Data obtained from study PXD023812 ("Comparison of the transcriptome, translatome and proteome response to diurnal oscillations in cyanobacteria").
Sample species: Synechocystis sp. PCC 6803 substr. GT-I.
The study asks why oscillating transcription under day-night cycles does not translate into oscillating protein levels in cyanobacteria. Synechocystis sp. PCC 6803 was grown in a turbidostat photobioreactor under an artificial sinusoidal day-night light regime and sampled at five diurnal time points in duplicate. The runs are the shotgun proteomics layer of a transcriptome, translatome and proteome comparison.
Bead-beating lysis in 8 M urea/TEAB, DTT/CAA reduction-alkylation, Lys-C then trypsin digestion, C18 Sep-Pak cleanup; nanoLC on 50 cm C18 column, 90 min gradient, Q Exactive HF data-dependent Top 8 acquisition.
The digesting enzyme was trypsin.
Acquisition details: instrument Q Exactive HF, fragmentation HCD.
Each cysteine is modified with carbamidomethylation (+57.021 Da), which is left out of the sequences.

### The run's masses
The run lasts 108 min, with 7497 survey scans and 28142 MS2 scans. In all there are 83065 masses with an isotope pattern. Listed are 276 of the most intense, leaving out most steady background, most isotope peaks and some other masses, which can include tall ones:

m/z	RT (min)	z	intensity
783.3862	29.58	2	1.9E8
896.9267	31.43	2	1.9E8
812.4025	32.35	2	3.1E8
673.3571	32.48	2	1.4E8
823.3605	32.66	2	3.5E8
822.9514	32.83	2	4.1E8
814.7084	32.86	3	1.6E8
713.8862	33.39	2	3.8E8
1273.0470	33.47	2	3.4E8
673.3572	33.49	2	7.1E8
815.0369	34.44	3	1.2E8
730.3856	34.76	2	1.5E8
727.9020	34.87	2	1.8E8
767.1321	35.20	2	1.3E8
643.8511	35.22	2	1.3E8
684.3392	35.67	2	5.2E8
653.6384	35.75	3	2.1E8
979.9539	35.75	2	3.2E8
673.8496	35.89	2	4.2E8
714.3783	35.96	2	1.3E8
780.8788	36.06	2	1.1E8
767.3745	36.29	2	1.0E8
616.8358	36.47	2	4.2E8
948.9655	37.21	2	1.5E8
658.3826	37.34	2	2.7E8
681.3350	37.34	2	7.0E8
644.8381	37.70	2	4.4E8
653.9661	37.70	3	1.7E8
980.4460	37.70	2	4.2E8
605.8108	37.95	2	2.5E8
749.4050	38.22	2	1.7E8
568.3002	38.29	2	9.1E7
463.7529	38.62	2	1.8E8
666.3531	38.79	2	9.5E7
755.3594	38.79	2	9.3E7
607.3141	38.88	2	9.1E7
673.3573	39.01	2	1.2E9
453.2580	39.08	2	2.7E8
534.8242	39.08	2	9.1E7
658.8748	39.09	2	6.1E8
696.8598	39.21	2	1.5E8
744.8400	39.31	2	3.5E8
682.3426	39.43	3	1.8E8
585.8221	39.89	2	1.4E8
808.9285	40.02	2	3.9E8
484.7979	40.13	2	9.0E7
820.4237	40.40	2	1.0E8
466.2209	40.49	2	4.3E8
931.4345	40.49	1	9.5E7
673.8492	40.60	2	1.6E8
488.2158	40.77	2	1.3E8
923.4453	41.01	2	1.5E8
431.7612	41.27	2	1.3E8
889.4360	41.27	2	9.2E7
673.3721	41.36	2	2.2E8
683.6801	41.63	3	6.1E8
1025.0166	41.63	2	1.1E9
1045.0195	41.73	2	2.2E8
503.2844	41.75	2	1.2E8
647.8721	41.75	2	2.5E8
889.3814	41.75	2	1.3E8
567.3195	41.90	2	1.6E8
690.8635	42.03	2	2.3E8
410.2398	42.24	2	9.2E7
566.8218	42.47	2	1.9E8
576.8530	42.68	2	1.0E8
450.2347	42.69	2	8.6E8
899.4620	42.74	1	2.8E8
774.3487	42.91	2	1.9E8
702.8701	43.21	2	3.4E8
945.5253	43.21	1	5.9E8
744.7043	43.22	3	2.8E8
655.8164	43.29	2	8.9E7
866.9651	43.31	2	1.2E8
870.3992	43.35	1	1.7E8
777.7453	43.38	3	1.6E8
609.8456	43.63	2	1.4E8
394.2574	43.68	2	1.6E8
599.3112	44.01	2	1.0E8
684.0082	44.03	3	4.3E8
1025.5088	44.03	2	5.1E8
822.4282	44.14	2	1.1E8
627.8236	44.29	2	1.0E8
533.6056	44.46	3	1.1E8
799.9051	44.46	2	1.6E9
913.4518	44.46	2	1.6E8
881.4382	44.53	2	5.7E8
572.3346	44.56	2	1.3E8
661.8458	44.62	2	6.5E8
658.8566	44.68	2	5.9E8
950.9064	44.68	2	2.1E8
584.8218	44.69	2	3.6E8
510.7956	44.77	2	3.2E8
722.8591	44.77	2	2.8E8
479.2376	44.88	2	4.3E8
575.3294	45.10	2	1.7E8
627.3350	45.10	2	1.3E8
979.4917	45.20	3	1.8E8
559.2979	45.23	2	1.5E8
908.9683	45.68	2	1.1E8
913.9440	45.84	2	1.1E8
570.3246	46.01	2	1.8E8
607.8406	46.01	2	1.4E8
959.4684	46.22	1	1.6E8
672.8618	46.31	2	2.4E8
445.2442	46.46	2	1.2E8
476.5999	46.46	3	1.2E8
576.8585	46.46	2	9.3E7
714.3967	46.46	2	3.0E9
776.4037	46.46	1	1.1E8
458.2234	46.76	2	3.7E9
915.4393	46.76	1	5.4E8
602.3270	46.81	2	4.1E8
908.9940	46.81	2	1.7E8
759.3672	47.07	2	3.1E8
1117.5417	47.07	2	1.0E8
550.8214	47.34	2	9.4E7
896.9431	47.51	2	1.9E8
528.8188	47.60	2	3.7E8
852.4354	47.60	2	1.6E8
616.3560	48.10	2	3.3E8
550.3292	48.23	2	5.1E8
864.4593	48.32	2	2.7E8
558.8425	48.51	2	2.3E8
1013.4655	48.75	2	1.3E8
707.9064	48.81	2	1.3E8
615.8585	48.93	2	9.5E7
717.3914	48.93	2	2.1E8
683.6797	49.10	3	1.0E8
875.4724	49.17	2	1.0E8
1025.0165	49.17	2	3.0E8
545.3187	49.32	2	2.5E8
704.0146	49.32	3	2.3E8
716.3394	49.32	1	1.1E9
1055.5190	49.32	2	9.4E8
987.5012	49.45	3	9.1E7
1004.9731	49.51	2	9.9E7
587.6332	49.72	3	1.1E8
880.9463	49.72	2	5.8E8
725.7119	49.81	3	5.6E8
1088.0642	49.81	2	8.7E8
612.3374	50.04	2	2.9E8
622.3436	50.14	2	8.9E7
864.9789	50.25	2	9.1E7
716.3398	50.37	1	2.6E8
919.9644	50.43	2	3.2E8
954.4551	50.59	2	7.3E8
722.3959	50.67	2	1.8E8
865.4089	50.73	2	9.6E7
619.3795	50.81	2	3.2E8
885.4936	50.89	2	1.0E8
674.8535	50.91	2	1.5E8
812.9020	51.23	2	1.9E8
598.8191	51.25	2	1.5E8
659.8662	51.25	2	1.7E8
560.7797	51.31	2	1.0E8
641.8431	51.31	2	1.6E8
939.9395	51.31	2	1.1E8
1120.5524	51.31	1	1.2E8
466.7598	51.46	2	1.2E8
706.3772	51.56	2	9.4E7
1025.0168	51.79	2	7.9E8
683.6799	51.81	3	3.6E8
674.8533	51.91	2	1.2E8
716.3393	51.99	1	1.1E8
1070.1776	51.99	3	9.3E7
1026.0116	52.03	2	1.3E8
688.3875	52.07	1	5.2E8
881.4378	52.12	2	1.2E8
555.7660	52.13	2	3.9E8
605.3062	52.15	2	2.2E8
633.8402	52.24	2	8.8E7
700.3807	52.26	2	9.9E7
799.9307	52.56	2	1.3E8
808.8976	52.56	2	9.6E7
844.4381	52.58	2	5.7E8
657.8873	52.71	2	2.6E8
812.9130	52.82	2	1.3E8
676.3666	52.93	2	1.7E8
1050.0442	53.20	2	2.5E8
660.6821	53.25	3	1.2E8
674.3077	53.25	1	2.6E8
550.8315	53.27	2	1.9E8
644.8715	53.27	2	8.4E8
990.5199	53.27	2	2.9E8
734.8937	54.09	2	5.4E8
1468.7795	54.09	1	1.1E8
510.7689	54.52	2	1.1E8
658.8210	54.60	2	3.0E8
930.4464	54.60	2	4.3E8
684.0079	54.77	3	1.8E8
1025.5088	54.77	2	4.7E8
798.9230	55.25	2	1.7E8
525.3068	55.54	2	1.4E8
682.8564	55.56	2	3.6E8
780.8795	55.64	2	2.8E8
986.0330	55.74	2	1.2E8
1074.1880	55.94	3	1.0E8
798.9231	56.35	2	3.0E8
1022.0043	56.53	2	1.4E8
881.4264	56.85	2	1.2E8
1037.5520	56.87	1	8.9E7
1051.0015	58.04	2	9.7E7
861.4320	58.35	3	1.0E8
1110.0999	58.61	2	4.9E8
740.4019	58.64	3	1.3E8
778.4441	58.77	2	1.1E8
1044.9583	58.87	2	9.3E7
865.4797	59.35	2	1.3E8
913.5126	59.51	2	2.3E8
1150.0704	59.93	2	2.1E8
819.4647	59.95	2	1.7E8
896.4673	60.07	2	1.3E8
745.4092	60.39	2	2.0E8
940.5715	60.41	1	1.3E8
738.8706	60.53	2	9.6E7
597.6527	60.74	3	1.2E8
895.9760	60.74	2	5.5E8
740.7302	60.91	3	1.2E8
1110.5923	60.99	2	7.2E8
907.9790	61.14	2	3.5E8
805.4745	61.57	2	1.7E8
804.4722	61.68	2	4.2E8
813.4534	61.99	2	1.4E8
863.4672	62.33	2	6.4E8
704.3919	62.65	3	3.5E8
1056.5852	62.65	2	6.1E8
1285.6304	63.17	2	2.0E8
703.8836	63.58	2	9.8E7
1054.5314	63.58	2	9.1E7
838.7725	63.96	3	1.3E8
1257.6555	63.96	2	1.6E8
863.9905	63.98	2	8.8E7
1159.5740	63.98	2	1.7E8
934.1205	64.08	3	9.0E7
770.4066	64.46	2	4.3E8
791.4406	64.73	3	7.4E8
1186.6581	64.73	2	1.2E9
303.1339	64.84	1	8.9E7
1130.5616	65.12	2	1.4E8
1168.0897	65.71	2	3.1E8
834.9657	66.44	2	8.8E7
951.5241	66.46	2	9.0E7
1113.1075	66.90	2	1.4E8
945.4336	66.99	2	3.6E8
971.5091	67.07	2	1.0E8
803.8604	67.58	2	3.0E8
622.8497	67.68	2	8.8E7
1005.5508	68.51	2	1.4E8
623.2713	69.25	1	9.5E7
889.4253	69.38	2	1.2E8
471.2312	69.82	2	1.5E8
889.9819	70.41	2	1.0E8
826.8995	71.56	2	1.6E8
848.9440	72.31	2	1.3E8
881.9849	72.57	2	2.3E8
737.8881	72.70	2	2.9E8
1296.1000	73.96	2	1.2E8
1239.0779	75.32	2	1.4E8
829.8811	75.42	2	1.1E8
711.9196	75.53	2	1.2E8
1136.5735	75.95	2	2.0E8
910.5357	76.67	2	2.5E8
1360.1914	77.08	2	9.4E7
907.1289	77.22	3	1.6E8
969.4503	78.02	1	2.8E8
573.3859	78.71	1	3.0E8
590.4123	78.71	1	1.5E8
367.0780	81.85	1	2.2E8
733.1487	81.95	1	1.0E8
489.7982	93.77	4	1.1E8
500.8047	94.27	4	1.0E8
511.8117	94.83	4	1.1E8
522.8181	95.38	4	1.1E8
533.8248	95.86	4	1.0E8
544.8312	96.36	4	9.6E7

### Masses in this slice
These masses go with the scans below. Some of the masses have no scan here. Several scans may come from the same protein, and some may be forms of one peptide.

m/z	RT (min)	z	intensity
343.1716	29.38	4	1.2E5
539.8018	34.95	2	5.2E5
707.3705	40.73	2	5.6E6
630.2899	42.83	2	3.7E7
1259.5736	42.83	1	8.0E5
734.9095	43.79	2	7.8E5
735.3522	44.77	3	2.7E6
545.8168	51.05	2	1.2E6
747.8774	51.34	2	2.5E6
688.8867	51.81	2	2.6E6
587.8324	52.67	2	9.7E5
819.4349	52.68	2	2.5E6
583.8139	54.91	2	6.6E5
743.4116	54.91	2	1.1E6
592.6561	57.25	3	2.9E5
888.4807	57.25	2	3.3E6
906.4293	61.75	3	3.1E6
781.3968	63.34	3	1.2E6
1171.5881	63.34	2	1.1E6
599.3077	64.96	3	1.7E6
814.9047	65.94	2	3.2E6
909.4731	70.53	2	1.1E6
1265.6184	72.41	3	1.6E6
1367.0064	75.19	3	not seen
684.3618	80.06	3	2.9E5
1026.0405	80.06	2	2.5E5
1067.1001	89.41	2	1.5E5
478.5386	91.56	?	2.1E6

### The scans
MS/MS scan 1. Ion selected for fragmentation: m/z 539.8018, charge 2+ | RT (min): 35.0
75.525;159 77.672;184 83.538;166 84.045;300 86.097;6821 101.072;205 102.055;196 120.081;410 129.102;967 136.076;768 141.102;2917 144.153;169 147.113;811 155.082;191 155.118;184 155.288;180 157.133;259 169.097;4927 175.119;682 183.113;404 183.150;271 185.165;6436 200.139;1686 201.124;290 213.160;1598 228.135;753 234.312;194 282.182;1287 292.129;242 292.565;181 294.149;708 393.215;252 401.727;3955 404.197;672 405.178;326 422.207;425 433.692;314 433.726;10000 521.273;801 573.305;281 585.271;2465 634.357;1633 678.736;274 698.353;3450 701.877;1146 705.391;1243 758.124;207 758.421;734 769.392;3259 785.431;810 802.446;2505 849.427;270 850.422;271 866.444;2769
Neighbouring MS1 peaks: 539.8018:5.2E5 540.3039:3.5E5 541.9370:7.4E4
Hits: {"LVPAIYQM(+15.99)K": 0.99}
Source protein: Glucose-6-phosphate 1-dehydrogenase (zwf, P73411)
Peak labels: y1 +K 147.113, y2 +M(+15.99) 294.149, y3 +Q 422.207, y4 +Y 585.271, y5 +I 698.353, y6 +A 769.392, y7 +P 866.444, y7++ 433.726, b2 +LV 213.160, y1-H2O 129.102, y3-H2O 404.197, y3-NH3 405.178, y4-CH4SO 521.273, y5-CH4SO 634.357, y6-CH4SO 705.391, y7-CH4SO 802.446, y7-CH4SO++ 401.727, a2 185.165, internal-PA-CO 141.102, internal-PA 169.097, internal-PAI 282.182, internal-YQ 292.129, internal-PAIYQ 573.305, imm Q-NH3 84.045, imm L/I 86.097, imm Q 101.072, imm Y 136.076

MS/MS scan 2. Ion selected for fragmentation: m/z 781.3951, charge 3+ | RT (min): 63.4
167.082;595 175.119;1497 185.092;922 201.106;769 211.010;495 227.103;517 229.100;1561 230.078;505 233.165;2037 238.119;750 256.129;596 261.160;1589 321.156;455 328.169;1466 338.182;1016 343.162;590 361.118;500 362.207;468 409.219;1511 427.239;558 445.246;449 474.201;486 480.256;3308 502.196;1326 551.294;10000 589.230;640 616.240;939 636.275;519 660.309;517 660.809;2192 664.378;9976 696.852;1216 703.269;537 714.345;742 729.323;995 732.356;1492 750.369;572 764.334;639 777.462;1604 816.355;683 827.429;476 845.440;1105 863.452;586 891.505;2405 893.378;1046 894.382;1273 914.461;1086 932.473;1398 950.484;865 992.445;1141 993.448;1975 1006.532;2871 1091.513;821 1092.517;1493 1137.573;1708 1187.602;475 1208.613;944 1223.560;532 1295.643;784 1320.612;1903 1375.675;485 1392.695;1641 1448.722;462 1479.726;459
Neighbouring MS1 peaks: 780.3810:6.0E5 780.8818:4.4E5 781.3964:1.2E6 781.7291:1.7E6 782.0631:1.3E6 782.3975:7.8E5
Hits: {"IFTTEGTLSPSAMDNLIAAAYR": 0.99}
Source protein: Photosystem I-associated linker protein CpcL (cpcL, P74625)
Peak labels: y1 +R 175.119, y2 +Y 338.182, y3 +A 409.219, y4 +A 480.256, y5 +A 551.294, y6 +I 664.378, y7 +L 777.462, y8 +N 891.505, y9 +D 1006.532, y10 +M 1137.573, y11 +A 1208.613, y12 +S 1295.643, y13 +P 1392.695, y13++ 696.852, y14 +S 1479.726, b2 +IF 261.160, b3 +T 362.207, b7 750.369, b8 +L 863.452, b9 +S 950.484, y2-NH3 321.156, y13-NH3 1375.675, b4-H2O 445.246, b7-H2O 732.356, b8-H2O 845.440, b9-H2O 932.473, b12-H2O 1187.602, a2 233.165, internal-SP-H2O 167.082, internal-SP 185.092, internal-DN 230.078, internal-PSA-H2O 238.119, internal-PSA 256.129, internal-DNL 343.162, internal-MDN 361.118, internal-MDNL 474.201, internal-PSAMD 502.196, internal-PSAMDN 616.240

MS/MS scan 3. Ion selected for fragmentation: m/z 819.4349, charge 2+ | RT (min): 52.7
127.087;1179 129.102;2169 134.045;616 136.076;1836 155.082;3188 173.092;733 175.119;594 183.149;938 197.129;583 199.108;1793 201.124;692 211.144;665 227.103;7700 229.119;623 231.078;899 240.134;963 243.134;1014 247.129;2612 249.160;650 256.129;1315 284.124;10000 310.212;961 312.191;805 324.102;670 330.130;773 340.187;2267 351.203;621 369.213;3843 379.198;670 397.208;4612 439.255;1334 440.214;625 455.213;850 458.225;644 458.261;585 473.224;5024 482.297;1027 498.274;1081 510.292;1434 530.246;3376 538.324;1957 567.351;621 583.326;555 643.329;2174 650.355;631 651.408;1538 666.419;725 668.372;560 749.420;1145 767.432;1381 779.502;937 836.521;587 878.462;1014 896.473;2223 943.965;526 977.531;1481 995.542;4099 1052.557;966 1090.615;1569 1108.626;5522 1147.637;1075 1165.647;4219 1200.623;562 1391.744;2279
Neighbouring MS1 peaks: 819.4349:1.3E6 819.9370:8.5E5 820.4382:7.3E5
Hits: {"EAEKPIVEVLGPEID": 0.99}
Source protein: Carboxysome assembly protein CcmO (ccmO, Q55121)
Peak labels: y1 +D 134.045, y2 +I 247.129, y4 +PE 473.224, y5 +G 530.246, y6 +L 643.329, b3 +EAE 330.130, b4 +K 458.225, b7 +PIV 767.432, b8 +E 896.473, b9 +V 995.542, b9++ 498.274, b10 +L 1108.626, b11 +G 1165.647, b11++ 583.326, b13 +PE 1391.744, y2-H2O 229.119, y4-H2O 455.213, b4-H2O 440.214, b6-H2O 650.355, b7-H2O 749.420, b8-H2O 878.462, b9-H2O 977.531, b10-H2O 1090.615, b11-H2O 1147.637, a2 173.092, internal-GP-CO 127.087, internal-GP 155.082, internal-PI-CO 183.149, internal-PE-CO 199.108, internal-PI 211.144, internal-PE 227.103, internal-EI 243.134, internal-GPE 284.124, internal-PIV 310.212, internal-PEI 340.187, internal-LGPE 397.208, internal-PIVE 439.255, internal-PIVEV 538.324, internal-PIVEVL 651.408

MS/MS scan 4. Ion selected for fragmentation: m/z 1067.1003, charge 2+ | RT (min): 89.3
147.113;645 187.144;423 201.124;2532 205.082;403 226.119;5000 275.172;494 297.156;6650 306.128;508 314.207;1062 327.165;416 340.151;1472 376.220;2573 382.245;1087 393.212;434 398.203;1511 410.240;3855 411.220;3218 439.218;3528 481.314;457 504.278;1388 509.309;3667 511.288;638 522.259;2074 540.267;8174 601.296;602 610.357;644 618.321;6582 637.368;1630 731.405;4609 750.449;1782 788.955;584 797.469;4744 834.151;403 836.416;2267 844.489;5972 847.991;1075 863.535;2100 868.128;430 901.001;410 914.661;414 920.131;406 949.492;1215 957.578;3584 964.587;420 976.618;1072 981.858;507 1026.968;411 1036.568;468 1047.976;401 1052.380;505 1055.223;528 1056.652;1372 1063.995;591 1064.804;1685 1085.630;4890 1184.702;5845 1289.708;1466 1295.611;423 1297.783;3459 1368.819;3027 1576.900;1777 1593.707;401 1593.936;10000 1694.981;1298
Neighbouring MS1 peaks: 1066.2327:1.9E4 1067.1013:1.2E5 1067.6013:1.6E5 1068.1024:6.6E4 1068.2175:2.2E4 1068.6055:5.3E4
Hits: {"(-17.03)-QDLVTPQALVQLLINQTQK": 0.99}
Source protein: Penicillin-binding protein 4 (dacB, Q55728)
Peak labels: y1 +K 147.113, y2 +Q 275.172, y3 +T 376.220, y4 +Q 504.278, y5 +N 618.321, y6 +I 731.405, y7 +L 844.489, y8 +L 957.578, y9 +Q 1085.630, y10 +V 1184.702, y11 +L 1297.783, y12 +A 1368.819, y14 +PQ 1593.936, y14++ 797.469, y15 +T 1694.981, y15++ 847.991, b3 +(-17.03)-QDL 340.151, b4 +V 439.218, b5 +T 540.267, b8 +PQA 836.416, b9 +L 949.492, b12 +VQL 1289.708, y5-NH3 601.296, y14-NH3 1576.900, y14-NH3++ 788.955, b5-H2O 522.259, internal-VT 201.124, internal-PQ 226.119, internal-PQA 297.156, internal-LVT 314.207, internal-TPQ 327.165, internal-TPQA 398.203, internal-PQAL 410.240, internal-PQALV 509.309, internal-PQALVQ 637.368

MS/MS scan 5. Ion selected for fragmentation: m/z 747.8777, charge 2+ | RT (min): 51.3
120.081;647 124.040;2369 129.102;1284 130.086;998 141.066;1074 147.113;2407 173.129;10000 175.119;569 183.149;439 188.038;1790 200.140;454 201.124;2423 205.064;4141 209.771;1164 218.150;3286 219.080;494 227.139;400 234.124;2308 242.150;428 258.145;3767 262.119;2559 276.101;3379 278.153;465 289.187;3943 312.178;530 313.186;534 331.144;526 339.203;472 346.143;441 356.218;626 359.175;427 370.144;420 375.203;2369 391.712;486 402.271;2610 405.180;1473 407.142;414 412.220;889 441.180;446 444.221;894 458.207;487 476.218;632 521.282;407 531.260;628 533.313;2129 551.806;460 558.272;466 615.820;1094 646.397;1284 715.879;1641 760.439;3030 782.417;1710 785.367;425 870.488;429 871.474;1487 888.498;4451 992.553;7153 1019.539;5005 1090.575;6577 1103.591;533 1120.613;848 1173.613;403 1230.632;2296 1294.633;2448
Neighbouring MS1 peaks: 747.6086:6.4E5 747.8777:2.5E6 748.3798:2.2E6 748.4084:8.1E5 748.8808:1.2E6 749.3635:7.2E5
Hits: {"SIGM(+15.99)AMQNLMLAAK": 0.99}
Source protein: Protein DrgA (drgA, Q55233)
Peak labels: y1 +K 147.113, y2 +A 218.150, y3 +A 289.187, y4 +L 402.271, y5 +M 533.313, y6 +L 646.397, y7 +N 760.439, y8 +Q 888.498, y9 +M 1019.539, y10 +A 1090.575, y12 +GM(+15.99) 1294.633, b2 +SI 201.124, b3 +G 258.145, b4 +M(+15.99) 405.180, b5 +A 476.218, y1-H2O 129.102, y1-NH3 130.086, y2-H2O 200.140, y8-NH3 871.474, y11-CH4SO 1173.613, y12-CH4SO 1230.632, b5-CH4SO 412.220, b5-H2O 458.207, b8-CH4SO 785.367, a2 173.129, p-CH4SO++ 715.879, internal-GM(+15.99) 205.064, internal-M(+15.99)A 219.080, internal-GM(+15.99)A 276.101, internal-AMQ 331.144, internal-NLM 359.175, internal-GM(+15.99)AM 407.142

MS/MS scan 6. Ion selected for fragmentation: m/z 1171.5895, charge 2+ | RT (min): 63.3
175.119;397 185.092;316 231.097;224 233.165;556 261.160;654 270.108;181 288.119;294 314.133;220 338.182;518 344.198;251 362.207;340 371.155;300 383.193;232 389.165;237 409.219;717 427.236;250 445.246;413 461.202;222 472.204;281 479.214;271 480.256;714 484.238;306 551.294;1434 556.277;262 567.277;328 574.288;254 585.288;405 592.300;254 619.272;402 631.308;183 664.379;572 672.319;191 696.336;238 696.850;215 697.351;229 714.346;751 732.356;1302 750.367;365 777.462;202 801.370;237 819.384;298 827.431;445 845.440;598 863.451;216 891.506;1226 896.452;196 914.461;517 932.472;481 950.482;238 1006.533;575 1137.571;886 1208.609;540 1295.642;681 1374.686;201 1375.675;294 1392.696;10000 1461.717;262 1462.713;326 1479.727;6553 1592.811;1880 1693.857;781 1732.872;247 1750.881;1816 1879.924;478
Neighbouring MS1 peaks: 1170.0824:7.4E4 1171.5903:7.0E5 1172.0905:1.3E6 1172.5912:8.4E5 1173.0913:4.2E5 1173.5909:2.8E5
Same neutral mass as scan 2, in a different charge state and at about the same time. Recurring here: that scan's y8, y9, y10, y11, y12, y13, y13++ and y14.
Hits: {"IFTTEGTLSPSAMDNLIAAAYR": 0.99}
Source protein: Photosystem I-associated linker protein CpcL (cpcL, P74625)
Peak labels: y1 +R 175.119, y2 +Y 338.182, y3 +A 409.219, y4 +A 480.256, y5 +A 551.294, y6 +I 664.379, y7 +L 777.462, y8 +N 891.506, y9 +D 1006.533, y10 +M 1137.571, y11 +A 1208.609, y12 +S 1295.642, y13 +P 1392.696, y13++ 696.850, y14 +S 1479.727, y15 +L 1592.811, y16 +T 1693.857, y17 +G 1750.881, y18 +E 1879.924, b2 +IF 261.160, b3 +T 362.207, b5 +TE 592.300, b7 +GT 750.367, b8 +L 863.451, b9 +S 950.482, y13-H2O 1374.686, y13-NH3 1375.675, y14-H2O 1461.717, y17-H2O 1732.872, b3-H2O 344.198, b4-H2O 445.246, b5-H2O 574.288, b6-H2O 631.308, b7-H2O 732.356, b8-H2O 845.440, b9-H2O 932.472, a2 233.165, internal-SP 185.092, internal-TE 231.097, internal-TEG-H2O 270.108, internal-TEG 288.119, internal-TTEG 389.165, internal-FTTE 479.214, y13++ 13C 697.351, y14-H2O 13C 1462.713

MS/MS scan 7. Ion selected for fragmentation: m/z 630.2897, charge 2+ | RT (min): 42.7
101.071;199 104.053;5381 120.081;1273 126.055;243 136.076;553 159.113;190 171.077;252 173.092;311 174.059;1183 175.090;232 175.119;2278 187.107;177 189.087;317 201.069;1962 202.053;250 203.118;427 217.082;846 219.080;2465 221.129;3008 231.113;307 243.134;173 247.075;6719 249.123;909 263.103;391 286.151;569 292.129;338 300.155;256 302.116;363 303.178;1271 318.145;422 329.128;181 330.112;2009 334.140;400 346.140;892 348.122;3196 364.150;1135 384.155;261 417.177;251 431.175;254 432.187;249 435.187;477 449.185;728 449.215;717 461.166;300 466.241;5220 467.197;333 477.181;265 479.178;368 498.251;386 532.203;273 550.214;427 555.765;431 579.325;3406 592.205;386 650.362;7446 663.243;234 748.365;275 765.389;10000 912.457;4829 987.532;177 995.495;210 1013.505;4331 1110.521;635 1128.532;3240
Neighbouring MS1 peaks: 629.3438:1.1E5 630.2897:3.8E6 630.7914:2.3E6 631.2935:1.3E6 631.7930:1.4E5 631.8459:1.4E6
Hits: {"MDTFDAIYQR": 0.99}
Source protein: Protein DrgA (drgA, Q55233)
Peak labels: y1 +R 175.119, y2 +Q 303.178, y3 +Y 466.241, y4 +I 579.325, y5 +A 650.362, y6 +D 765.389, y7 +F 912.457, y8 +T 1013.505, y9 +D 1128.532, b2 +MD 247.075, b3 +T 348.122, y2-NH3 286.151, y3-NH3 449.215, y6-NH3 748.365, y8-H2O 995.495, y8-H2O++ 498.251, y9-H2O 1110.521, y9-H2O++ 555.765, b3-H2O 330.112, b4-H2O 477.181, b5-H2O 592.205, b6-H2O 663.243, a2 219.080, internal-DT-CO 189.087, internal-DT 217.082, internal-TF-CO 221.129, internal-TF-H2O 231.113, internal-TF 249.123, internal-FD 263.103, internal-YQ 292.129, internal-DAI 300.155, internal-FDA 334.140, internal-DTF-H2O 346.140, internal-DTF 364.150, internal-TFDA 435.187, internal-DTFD 479.178, imm Q 101.071, imm M 104.053, imm F 120.081, imm Y 136.076

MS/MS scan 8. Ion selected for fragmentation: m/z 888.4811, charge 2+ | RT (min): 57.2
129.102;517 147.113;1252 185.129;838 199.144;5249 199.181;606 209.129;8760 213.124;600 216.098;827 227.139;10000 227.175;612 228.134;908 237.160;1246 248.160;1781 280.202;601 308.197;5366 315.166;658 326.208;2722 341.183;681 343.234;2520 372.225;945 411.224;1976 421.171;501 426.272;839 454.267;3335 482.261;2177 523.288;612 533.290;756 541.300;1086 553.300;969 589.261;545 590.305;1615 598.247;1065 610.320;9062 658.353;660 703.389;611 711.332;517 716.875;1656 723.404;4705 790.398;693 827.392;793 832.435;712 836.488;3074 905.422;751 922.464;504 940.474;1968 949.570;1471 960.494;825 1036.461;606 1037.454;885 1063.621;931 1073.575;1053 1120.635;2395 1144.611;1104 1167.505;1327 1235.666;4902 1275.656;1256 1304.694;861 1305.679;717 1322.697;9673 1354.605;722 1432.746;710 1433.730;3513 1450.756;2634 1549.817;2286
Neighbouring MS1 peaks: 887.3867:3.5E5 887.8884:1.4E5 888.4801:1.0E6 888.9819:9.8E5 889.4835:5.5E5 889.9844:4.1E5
Hits: {"LITTAMALQELGPNFR picked at isotope +1": 0.90}
Source protein: Penicillin-binding protein 4 (dacB, Q55728)
Peak labels: y5 590.305, y6 +L 703.389, y7 +E 832.435, y8 +Q 960.494, y9 +L 1073.575, y10 +A 1144.611, y11 +M 1275.656, b2 +LI 227.175, b13-NH3 1322.697, a2 199.181

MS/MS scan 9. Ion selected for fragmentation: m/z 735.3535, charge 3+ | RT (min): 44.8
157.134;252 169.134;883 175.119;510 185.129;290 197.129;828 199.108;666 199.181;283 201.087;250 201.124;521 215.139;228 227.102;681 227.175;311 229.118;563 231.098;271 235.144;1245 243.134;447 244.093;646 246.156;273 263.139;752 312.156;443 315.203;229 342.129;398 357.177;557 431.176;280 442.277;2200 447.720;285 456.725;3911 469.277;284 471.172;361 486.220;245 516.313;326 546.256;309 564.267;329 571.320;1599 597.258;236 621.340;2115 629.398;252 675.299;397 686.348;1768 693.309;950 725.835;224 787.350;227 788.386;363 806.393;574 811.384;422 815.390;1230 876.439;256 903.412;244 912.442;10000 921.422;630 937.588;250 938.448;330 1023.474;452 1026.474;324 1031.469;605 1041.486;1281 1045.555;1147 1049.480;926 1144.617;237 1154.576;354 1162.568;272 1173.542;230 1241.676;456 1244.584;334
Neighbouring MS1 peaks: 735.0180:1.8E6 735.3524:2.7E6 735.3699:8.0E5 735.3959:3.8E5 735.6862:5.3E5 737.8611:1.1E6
Hits: {"VYTEAELDQLEPEDEPVAR picked at isotope +1": 0.99}
Source protein: Ycf66-like protein (slr0503, Q55823)
Peak labels: y1 +R 175.119, y2 +A 246.156, y4 +PV 442.277, y5 +E 571.320, y6 +D 686.348, y7 +E 815.390, y8 +P 912.442, y8++ 456.725, y9 +E 1041.486, y10 +L 1154.576, b2 +VY 263.139, b5 +TEA 564.267, b6 +E 693.309, b7 +L 806.393, b8 +D 921.422, b9 +Q 1049.480, b10 +L 1162.568, y8-H2O++ 447.720, y9-H2O 1023.474, y14-H2O++ 811.384, b5-H2O 546.256, b6-H2O 675.299, b7-H2O 788.386, b8-H2O 903.412, b9-H2O 1031.469, a2 235.144, internal-PV-CO 169.134, internal-PV 197.129, internal-EP-CO 199.108, internal-EA 201.087, internal-LD-CO 201.124, internal-EL-CO 215.139, internal-EP 227.102, internal-LD 229.118, internal-TE 231.098, internal-EL 243.134, internal-DQ 244.093, internal-PED 342.129, internal-LDQ 357.177, internal-TEAE 431.176, internal-EPED 471.172, internal-ELDQ 486.220

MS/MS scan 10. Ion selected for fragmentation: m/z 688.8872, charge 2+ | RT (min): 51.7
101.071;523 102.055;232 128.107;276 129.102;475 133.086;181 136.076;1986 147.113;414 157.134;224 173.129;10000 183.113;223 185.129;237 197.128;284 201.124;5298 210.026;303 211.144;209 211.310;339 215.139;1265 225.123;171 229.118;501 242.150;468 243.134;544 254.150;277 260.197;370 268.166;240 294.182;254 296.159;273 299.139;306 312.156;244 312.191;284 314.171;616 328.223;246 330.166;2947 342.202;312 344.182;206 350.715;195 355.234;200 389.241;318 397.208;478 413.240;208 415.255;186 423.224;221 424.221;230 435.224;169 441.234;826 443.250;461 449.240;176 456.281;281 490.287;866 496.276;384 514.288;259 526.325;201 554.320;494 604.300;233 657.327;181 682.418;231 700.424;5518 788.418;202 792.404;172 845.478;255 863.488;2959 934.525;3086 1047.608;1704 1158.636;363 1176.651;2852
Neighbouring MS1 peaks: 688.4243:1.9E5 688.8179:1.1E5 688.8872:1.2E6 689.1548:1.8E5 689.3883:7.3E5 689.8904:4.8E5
Hits: {"TVELAYPLTELK": 0.99}
Source protein: Aminopeptidase N (ape2, P74527)
Peak labels: y1 +K 147.113, y2 +L 260.197, y3 +E 389.241, y4 +T 490.287, y6 +PL 700.424, y6++ 350.715, y7 +Y 863.488, y8 +A 934.525, y9 +L 1047.608, y10 +E 1176.651, b2 +TV 201.124, b3 +E 330.166, b4 +L 443.250, b5 +A 514.288, y1-H2O 129.102, y6-H2O 682.418, y6-NH3++ 342.202, y7-H2O 845.478, y10-H2O 1158.636, b2-H2O 183.113, b3-H2O 312.156, b5-H2O 496.276, a2 173.129, a4 415.255, internal-LA-CO 157.134, internal-LA 185.129, internal-LT-H2O 197.128, internal-PL 211.144, internal-LT 215.139, internal-EL-H2O 225.123, internal-VE 229.118, internal-EL 243.134, internal-PLT-H2O 294.182, internal-ELA-H2O 296.159, internal-PLT 312.191, internal-ELA 314.171, internal-LTE 344.182, internal-VELA 413.240, internal-PLTE 441.234, internal-PLTEL 554.320, imm E 102.055, imm Y 136.076

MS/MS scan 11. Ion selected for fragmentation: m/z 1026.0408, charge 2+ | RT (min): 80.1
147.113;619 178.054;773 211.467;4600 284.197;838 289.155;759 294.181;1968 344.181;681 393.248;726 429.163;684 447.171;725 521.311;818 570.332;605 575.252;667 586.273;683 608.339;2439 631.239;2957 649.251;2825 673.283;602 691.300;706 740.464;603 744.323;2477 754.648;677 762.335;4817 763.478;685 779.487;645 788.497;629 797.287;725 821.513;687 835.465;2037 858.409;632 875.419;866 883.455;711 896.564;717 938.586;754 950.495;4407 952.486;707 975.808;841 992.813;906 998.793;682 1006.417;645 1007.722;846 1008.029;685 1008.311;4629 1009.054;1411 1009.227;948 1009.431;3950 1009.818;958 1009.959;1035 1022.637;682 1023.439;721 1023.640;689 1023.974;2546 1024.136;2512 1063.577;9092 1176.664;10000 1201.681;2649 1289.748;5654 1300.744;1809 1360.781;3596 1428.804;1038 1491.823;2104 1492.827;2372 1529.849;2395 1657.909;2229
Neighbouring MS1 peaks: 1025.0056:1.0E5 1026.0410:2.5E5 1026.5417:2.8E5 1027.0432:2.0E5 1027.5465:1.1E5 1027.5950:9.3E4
Hits: {"ISETEMAIILDNLSQVFK": 0.99}
Source protein: High-affinity branched-chain amino acid transport ATP-binding protein (livG, Q55614)
Peak labels: y1 +K 147.113, y2 +F 294.181, y3 +V 393.248, y4 +Q 521.311, y5 +S 608.339, y7 +NL 835.465, y8 +D 950.495, y9 +L 1063.577, y10 +I 1176.664, y11 +I 1289.748, y12 +A 1360.781, y13 +M 1491.823, b6 691.300, b7 +A 762.335, b8 +I 875.419, b6-H2O 673.283, b7-H2O 744.323, internal-SETE 447.171, y13 13C 1492.827

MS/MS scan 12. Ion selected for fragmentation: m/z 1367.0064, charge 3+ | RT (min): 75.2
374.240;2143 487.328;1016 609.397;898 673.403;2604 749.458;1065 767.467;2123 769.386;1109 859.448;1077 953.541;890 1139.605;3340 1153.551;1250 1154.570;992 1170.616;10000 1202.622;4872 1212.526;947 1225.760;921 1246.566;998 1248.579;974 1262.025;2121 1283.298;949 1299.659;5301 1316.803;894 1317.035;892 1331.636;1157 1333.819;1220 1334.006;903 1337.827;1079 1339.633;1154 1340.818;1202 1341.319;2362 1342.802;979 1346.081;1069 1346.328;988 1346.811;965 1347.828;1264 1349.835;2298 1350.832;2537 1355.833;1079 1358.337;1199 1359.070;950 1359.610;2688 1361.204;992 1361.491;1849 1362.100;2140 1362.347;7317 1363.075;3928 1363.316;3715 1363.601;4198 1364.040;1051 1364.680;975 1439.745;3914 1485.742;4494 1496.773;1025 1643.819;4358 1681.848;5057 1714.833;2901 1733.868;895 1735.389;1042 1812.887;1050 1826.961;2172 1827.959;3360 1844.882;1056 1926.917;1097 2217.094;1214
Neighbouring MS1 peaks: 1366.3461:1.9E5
Hits: {"VVTPVLSAWDAPSDPLSM(+15.99)PLYEAGTWEPAEAEWLINK": 0.90}
Source protein: Glucose-6-phosphate 1-dehydrogenase (zwf, P73411)
Peak labels: y3 +INK 374.240, y4 +L 487.328, y5 +W 673.403, y10 1170.616, y11 +E 1299.659, y12 +W 1485.742, y14 +GT 1643.819, y15 +A 1714.833, y19 2217.094, b6 609.397, b8 +SA 767.467, b9 +W 953.541, b11 +DA 1139.605, b8-H2O 749.458

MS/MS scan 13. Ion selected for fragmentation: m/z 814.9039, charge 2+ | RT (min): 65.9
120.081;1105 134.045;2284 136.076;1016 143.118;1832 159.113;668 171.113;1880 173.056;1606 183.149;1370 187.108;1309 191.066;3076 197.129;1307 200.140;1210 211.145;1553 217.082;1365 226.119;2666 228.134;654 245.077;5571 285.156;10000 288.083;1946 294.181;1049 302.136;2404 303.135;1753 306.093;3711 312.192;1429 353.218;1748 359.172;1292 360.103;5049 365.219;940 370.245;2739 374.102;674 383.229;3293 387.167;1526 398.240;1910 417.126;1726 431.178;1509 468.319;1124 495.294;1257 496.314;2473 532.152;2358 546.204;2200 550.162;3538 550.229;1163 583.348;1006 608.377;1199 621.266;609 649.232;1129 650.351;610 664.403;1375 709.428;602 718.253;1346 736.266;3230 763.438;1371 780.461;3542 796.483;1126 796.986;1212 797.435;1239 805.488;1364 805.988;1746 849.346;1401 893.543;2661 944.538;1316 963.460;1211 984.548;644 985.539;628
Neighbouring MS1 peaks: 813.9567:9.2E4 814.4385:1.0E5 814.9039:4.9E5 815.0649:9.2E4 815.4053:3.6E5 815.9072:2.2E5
Hits: {"GLNLPITAISVDEDGD": 0.99}
Source protein: High-affinity branched-chain amino acid transport ATP-binding protein (livG, Q55614)
Peak labels: y1 +D 134.045, y2 +G 191.066, y3 +D 306.093, y5 +DE 550.162, y6 +V 649.232, y7 +S 736.266, y8 +I 849.346, b2 +GL 171.113, b3 +N 285.156, b4 +L 398.240, b5 +P 495.294, b6 +I 608.377, b7 +T 709.428, b8 +A 780.461, b9 +I 893.543, y2-H2O 173.056, y3-H2O 288.083, y4-H2O 417.126, y5-H2O 532.152, y7-H2O 718.253, b8-NH3 763.438, a2 143.118, a4 370.245, internal-SV-CO 159.113, internal-LP-CO 183.149, internal-SV 187.108, internal-LN-CO 200.140, internal-LP 211.145, internal-DE-CO 217.082, internal-LN 228.134, internal-DE 245.077, internal-PIT-H2O 294.181, internal-SVD 302.136, internal-PIT 312.192, internal-DED 360.103, internal-PITA 383.229, internal-SVDE 431.178, internal-PITAI 496.314, internal-PITAIS 583.348

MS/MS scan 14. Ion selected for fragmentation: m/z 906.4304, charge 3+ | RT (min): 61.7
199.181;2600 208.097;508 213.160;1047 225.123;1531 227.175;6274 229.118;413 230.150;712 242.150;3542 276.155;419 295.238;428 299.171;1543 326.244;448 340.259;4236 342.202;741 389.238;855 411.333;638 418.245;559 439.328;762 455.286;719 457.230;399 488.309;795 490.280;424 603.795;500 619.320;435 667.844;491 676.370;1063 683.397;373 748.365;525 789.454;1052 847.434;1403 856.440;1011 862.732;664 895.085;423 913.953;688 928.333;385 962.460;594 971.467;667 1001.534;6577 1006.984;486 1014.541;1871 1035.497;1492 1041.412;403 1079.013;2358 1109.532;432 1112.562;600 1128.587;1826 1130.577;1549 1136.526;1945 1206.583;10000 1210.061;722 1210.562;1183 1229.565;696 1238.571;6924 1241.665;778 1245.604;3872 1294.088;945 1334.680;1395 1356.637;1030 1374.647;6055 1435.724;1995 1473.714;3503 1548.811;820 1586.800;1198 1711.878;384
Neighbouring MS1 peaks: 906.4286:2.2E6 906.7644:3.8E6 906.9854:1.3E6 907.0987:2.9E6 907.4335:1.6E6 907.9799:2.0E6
Hits: {"IQGFDSGADDYLTKPFDVEEMLAR": 0.99}
Source protein: DNA-binding dual master transcriptional regulator RpaA (rpaA, Q55890)
Peak labels: y4 490.280, y5 +E 619.320, y6 +E 748.365, y7 +V 847.434, y8 +D 962.460, y9 +F 1109.532, y10 +P 1206.583, y10++ 603.795, y11 +K 1334.680, y11++ 667.844, y12 +T 1435.724, y13 +L 1548.811, y14 +Y 1711.878, y14++ 856.440, y15++ +D 913.953, y16++ +D 971.467, y17++ +A 1006.984, y18++ +G 1035.497, y19++ +S 1079.013, y20++ +D 1136.526, y21++ +F 1210.061, y22++ +G 1238.571, b2 +IQ 242.150, b3 +G 299.171, y22-H2O++ 1229.565, y23-NH3++ 1294.088, b2-NH3 225.123, internal-VE 229.118, internal-TK 230.150, y21++ 13C 1210.562

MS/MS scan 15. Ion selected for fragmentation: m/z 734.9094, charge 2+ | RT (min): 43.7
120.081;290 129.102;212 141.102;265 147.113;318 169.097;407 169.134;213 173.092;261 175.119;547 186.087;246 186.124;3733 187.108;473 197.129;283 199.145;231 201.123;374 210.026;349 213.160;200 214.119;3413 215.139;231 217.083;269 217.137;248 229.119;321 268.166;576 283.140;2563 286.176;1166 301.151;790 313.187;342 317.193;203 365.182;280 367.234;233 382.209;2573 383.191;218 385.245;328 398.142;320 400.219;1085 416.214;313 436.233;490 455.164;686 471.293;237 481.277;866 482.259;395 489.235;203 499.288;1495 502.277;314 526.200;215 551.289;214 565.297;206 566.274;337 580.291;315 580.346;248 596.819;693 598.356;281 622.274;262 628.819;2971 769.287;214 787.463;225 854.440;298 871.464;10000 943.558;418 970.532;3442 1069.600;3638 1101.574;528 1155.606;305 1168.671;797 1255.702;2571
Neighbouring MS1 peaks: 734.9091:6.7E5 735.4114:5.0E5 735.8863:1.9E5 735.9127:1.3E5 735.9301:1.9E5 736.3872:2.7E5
Hits: {"NVSVVVPTLNEAAR": 0.99}
Source protein: Sll1004 protein (sll1004, P73024)
Peak labels: y1 +R 175.119, y3 +AA 317.193, y8 871.464, y8++ 436.233, y9 +V 970.532, y10 +V 1069.600, y11 +V 1168.671, y12 +S 1255.702, b2 +NV 214.119, b3 +S 301.151, b4 +V 400.219, b5 +V 499.288, b6 +V 598.356, y8-NH3 854.440, b3-H2O 283.140, b4-H2O 382.209, b4-NH3 383.191, b5-H2O 481.277, b5-NH3 482.259, b6-H2O 580.346, a2 186.124, a5 471.293, internal-VS-H2O 169.097, internal-VP-CO 169.134, internal-VS 187.108, internal-VP 197.129, internal-VV 199.145, internal-TL 215.139, internal-VSV-H2O 268.166, internal-VSV 286.176, internal-VSVV 385.245

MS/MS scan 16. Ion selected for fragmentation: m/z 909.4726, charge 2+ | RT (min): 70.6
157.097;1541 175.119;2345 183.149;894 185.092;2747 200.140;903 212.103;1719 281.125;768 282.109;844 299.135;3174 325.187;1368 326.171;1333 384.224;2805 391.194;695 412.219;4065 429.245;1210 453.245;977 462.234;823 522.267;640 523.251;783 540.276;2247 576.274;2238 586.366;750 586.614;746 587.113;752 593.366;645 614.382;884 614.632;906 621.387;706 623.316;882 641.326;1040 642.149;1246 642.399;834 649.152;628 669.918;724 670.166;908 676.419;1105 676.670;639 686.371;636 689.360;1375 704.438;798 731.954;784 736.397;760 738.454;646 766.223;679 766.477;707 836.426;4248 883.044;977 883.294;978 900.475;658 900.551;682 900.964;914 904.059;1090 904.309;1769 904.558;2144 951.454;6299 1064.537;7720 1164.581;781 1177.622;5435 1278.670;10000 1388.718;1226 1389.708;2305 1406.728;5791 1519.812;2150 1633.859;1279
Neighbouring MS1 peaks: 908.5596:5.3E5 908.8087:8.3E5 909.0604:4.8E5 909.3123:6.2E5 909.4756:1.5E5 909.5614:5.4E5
Hits: {"SPNLQTLLDFINATDR": 0.99}
Source protein: Uncharacterized protein (slr5071, Q6ZEQ9)
Peak labels: y1 +R 175.119, y3 +TD 391.194, y4 +A 462.234, y5 +N 576.274, y6 +I 689.360, y7 +F 836.426, y8 +D 951.454, y9 +L 1064.537, y10 +L 1177.622, y11 +T 1278.670, y12 +Q 1406.728, y13 +L 1519.812, y14 +N 1633.859, b2 +SP 185.092, b3 +N 299.135, b4 +L 412.219, b5 +Q 540.276, b6 +T 641.326, y12-H2O 1388.718, y12-NH3 1389.708, b3-H2O 281.125, b3-NH3 282.109, b5-H2O 522.267, b5-NH3 523.251, b6-H2O 623.316, b7-H2O 736.397, a2 157.097, a4 384.224, p-H2O++ 900.475, p-NH3++ 900.964, internal-PN 212.103, internal-PNL 325.187, internal-PNLQ 453.245

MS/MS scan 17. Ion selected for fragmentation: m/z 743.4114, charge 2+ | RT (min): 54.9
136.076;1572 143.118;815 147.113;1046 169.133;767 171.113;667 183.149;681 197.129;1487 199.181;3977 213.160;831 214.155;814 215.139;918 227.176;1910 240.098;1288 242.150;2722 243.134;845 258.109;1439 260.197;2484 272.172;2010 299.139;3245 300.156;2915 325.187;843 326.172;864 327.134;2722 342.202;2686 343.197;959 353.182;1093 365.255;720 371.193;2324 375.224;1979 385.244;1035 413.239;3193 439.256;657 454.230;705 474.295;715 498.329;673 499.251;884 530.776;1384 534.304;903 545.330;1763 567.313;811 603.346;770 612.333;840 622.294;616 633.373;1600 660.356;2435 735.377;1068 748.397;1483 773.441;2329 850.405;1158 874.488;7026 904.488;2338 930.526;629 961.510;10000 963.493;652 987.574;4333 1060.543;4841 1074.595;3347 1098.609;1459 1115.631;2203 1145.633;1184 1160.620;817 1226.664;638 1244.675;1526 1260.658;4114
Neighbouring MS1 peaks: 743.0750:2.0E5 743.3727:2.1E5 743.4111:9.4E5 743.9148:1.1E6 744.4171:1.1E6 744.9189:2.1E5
Hits: {"AGIEQLTLDAVDLK": 0.99}
Source protein: Aminopeptidase N (ape2, P74527)
Peak labels: y1 +K 147.113, y2 +L 260.197, y3 +D 375.224, y4 +V 474.295, y5 +A 545.330, y6 +D 660.356, y7 +L 773.441, y8 +T 874.488, y9 +L 987.574, y10 +Q 1115.631, y11 +E 1244.675, b3 +AGI 242.150, b4 +E 371.193, b5 +Q 499.251, b6 +L 612.333, y10-NH3 1098.609, y11-H2O 1226.664, b4-H2O 353.182, a3 214.155, a4 343.197, internal-GIE 300.156

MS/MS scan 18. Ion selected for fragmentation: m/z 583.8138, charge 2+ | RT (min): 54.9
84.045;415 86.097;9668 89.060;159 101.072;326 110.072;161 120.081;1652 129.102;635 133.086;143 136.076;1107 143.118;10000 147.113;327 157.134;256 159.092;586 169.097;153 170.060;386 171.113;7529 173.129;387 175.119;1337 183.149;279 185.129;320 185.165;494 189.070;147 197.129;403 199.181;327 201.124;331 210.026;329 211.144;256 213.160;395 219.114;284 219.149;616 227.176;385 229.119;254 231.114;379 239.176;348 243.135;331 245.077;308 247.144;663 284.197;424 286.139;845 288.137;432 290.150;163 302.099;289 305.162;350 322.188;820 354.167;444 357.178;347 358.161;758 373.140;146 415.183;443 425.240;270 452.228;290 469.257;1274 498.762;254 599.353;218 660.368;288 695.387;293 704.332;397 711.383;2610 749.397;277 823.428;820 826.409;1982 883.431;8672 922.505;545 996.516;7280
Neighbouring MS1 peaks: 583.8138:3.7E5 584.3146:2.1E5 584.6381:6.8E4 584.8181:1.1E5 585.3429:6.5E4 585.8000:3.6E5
Hits: {"AVLGDELFFR": 0.99}
Source protein: Aminopeptidase N (ape2, P74527)
Peak labels: y1 +R 175.119, y2 +F 322.188, y3 +F 469.257, y5 +EL 711.383, y6 +D 826.409, y7 +G 883.431, y8 +L 996.516, y8++ 498.762, b2 +AV 171.113, b3 +L 284.197, y2-NH3 305.162, y3-NH3 452.228, a2 143.118, internal-VL-CO 185.165, internal-VL 213.160, internal-EL 243.135, internal-DE 245.077, internal-LGD 286.139, internal-GDE 302.099, internal-DEL 358.161, internal-LGDE 415.183, imm E-H2O 84.045, imm L/I 86.097, imm F 120.081

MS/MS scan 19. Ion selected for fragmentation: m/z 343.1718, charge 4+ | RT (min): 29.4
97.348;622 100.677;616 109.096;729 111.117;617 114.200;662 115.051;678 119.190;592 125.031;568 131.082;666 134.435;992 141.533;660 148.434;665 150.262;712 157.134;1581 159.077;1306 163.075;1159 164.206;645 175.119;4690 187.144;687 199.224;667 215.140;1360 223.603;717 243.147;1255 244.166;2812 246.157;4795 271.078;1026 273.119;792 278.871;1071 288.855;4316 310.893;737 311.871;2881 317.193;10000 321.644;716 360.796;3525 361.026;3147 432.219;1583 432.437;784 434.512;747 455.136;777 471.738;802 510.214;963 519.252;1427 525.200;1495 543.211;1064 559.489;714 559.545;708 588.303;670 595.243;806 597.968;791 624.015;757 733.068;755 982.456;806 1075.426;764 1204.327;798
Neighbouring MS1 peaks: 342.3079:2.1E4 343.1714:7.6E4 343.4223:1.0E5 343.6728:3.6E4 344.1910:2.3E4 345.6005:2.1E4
Hits: none found

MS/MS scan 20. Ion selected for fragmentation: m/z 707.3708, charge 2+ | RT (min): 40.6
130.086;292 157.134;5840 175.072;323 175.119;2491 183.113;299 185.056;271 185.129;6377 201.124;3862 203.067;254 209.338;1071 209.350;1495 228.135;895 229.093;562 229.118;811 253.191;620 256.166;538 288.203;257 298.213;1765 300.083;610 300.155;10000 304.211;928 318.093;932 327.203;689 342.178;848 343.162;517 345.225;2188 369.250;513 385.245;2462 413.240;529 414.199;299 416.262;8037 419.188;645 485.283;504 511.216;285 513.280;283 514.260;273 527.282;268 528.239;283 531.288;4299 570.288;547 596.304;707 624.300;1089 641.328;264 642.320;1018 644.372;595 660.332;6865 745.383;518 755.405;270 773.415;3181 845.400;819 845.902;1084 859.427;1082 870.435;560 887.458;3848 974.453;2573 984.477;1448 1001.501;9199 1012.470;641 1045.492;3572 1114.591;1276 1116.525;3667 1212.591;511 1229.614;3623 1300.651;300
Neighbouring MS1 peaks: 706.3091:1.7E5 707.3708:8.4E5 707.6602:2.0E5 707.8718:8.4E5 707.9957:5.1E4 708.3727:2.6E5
Hits: {"LADINNLEN(+0.98)AGIR": 0.99}
Source protein: Glucose-6-phosphate 1-dehydrogenase (zwf, P73411)
Peak labels: y1 +R 175.119, y2 +I 288.203, y3 +G 345.225, y4 +A 416.262, y5 +N(+0.98) 531.288, y6 +E 660.332, y7 +L 773.415, y8 +N 887.458, y9 +N 1001.501, y10 +I 1114.591, y11 +D 1229.614, y12 +A 1300.651, b2 +LA 185.129, b3 +D 300.155, b4 +I 413.240, b5 +N 527.282, b6 +N 641.328, y5-NH3 514.260, y6-H2O 642.320, y7-H2O 755.405, y8-NH3 870.435, y9-NH3 984.477, y11-NH3 1212.591, b6-NH3 624.300, a2 157.134, a4 385.245, internal-DI-CO 201.124, internal-IN 228.135, internal-NN 229.093, internal-DI 229.118, internal-INN 342.178, internal-DIN 343.162, internal-ADIN 414.199

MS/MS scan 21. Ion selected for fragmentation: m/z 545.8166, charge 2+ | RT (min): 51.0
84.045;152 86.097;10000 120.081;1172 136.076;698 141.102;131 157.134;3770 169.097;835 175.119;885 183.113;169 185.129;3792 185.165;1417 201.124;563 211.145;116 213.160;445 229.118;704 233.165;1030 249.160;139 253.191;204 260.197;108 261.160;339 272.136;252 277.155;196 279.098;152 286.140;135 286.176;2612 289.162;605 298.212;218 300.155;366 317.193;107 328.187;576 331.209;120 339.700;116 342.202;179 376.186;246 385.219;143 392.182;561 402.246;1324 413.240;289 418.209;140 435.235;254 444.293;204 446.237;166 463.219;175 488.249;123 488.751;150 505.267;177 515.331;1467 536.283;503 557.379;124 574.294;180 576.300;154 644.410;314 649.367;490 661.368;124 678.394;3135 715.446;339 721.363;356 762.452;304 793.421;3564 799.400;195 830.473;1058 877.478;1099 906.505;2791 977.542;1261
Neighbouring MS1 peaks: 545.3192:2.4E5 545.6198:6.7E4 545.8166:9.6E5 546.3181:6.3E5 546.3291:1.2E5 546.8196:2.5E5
Hits: {"LALDYLINR": 0.99}
Source protein: Slr0106 protein (slr0106, Q55877)
Peak labels: y1 +R 175.119, y2 +N 289.162, y3 +I 402.246, y4 +L 515.331, y5 +Y 678.394, y5++ 339.700, y6 +D 793.421, y7 +L 906.505, y8 +A 977.542, b2 +LA 185.129, b3 +L 298.212, b4 +D 413.240, b5 +Y 576.300, y2-NH3 272.136, y3-NH3 385.219, y5-NH3 661.368, a2 157.134, internal-LD-CO 201.124, internal-LD 229.118, internal-YL-CO 249.160, internal-YL 277.155, internal-DY 279.098, internal-ALD 300.155, internal-LDY 392.182, internal-ALDY 463.219, internal-LDYL 505.267, imm L/I 86.097, imm Y 136.076

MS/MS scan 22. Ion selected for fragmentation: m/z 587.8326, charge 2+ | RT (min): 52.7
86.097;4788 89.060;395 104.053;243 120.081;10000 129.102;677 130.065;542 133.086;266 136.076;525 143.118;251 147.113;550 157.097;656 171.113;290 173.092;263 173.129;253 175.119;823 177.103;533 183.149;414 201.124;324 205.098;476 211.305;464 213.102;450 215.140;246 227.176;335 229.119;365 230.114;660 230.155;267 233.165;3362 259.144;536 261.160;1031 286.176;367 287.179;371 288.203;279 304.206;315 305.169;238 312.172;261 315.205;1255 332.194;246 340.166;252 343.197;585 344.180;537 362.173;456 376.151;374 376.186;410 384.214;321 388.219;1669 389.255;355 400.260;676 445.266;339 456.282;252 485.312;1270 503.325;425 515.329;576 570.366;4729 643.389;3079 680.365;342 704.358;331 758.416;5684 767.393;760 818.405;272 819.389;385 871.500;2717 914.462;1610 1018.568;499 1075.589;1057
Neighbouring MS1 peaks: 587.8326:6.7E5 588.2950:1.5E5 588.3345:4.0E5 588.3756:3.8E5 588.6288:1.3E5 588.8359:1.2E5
Hits: {"VGFLDGANLIR": 0.99}
Source protein: Sll1004 protein (sll1004, P73024)
Peak labels: y1 +R 175.119, y2 +I 288.203, y4 +NL 515.329, y6 +GA 643.389, y7 +D 758.416, y8 +L 871.500, y9 +F 1018.568, y10 +G 1075.589, b2 +VG 157.097, a2 129.102, internal-GF-CO 177.103, internal-LD-CO 201.124, internal-GF 205.098, internal-LI 227.176, internal-LD 229.119, internal-FL-CO 233.165, internal-FL 261.160, internal-FLD 376.186, imm L/I 86.097, imm F 120.081

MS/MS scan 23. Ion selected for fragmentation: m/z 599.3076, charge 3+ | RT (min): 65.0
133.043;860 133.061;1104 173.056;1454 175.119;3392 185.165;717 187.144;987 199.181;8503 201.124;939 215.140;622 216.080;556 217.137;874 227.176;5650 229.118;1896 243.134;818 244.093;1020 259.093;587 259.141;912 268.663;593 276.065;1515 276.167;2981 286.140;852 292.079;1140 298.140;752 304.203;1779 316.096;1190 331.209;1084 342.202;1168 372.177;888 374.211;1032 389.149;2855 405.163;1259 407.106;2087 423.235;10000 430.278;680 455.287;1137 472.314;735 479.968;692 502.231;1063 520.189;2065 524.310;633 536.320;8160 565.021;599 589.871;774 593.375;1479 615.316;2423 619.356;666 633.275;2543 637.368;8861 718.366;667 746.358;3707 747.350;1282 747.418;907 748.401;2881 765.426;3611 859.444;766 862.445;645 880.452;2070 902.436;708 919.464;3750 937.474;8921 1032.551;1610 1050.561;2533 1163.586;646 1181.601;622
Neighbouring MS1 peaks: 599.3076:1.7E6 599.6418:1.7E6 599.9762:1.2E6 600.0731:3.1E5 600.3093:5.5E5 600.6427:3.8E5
Hits: {"LLLDCMLGDQTLFTR": 0.99}
Source protein: Glucose-6-phosphate 1-dehydrogenase (zwf, P73411)
Peak labels: y1 +R 175.119, y2 +T 276.167, y3 +F 423.235, y4 +L 536.320, y4++ 268.663, y5 +T 637.368, y6 +Q 765.426, y7 +D 880.452, y8 +G 937.474, y9 +L 1050.561, y10 +M 1181.601, b2 +LL 227.176, b4 +LD 455.287, b5 +C 615.316, b6 +M 746.358, b7 +L 859.444, y2-NH3 259.141, y5-H2O 619.356, y6-H2O 747.418, y6-NH3 748.401, y6-H2O++ 374.211, y7-H2O 862.445, y8-H2O 919.464, y9-H2O 1032.551, y10-H2O 1163.586, a2 199.181, a6 718.366, internal-GD 173.056, internal-TL-CO 187.144, internal-LD-CO 201.124, internal-TL 215.140, internal-LD 229.118, internal-DQ 244.093, internal-DC 276.065, internal-LGD 286.140, internal-CM 292.079, internal-LLD 342.202, internal-LDC 389.149, internal-CML 405.163, internal-DCM 407.106, internal-LLDC 502.231, internal-LDCM 520.189, imm C(cam) 133.043

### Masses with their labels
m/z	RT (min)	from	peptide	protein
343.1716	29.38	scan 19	no label	-
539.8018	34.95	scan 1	LVPAIYQM(+15.99)K	zwf
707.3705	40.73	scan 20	LADINNLEN(+0.98)AGIR	zwf
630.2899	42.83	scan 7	MDTFDAIYQR	drgA
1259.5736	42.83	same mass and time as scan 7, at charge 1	MDTFDAIYQR	drgA
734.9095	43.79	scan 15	NVSVVVPTLNEAAR	Sll1004 protein (P73024)
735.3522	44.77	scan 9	VYTEAELDQLEPEDEPVAR picked at isotope +1	slr0503
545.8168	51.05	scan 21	LALDYLINR	Slr0106 protein (Q55877)
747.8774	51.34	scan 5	SIGM(+15.99)AMQNLMLAAK	drgA
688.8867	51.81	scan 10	TVELAYPLTELK	ape2
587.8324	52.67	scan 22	VGFLDGANLIR	Sll1004 protein (P73024)
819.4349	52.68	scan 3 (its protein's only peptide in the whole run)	EAEKPIVEVLGPEID	ccmO (rests on one peptide)
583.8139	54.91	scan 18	AVLGDELFFR	ape2
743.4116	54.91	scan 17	AGIEQLTLDAVDLK	ape2
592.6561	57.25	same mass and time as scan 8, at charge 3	LITTAMALQELGPNFR picked at isotope +1	dacB
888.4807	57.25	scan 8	LITTAMALQELGPNFR picked at isotope +1	dacB
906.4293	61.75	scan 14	IQGFDSGADDYLTKPFDVEEMLAR	rpaA
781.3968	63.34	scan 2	IFTTEGTLSPSAMDNLIAAAYR	cpcL
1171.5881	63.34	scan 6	IFTTEGTLSPSAMDNLIAAAYR	cpcL
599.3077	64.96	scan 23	LLLDCMLGDQTLFTR	zwf
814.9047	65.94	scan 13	GLNLPITAISVDEDGD	livG
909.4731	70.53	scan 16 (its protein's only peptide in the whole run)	SPNLQTLLDFINATDR	Uncharacterized protein (Q6ZEQ9) (rests on one peptide)
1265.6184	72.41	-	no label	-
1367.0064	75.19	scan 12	VVTPVLSAWDAPSDPLSM(+15.99)PLYEAGTWEPAEAEWLINK	zwf
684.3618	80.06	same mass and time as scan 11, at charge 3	ISETEMAIILDNLSQVFK	livG
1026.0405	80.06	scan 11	ISETEMAIILDNLSQVFK	livG
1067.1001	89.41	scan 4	(-17.03)-QDLVTPQALVQLLINQTQK	dacB
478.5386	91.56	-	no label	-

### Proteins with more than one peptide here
- Scans 1, 12, 20 and 23: 4 peptides of Glucose-6-phosphate 1-dehydrogenase (zwf, P73411). These scans cover residues 38-46, 293-305, 441-455 and 465-501 of its 509 residues.
- Scans 4 and 8: 2 peptides of Penicillin-binding protein 4 (dacB, Q55728). These scans cover residues 94-109 and 371-389 of its 486 residues.
- Scans 5 and 7: 2 peptides of Protein DrgA (drgA, Q55233). These scans cover residues 1-10 and 127-140 of its 210 residues.
- Scans 10, 17 and 18: 3 peptides of Aminopeptidase N (ape2, P74527). These scans cover residues 62-75, 404-413 and 546-557 of its 869 residues.
- Scans 11 and 13: 2 peptides of High-affinity branched-chain amino acid transport ATP-binding protein (livG, Q55614). These scans cover residues 270-287 and 358-373 of its 373 residues.
- Scans 15 and 22: 2 peptides of Sll1004 protein (sll1004, P73024). These scans cover residues 48-61 and 251-261 of its 394 residues.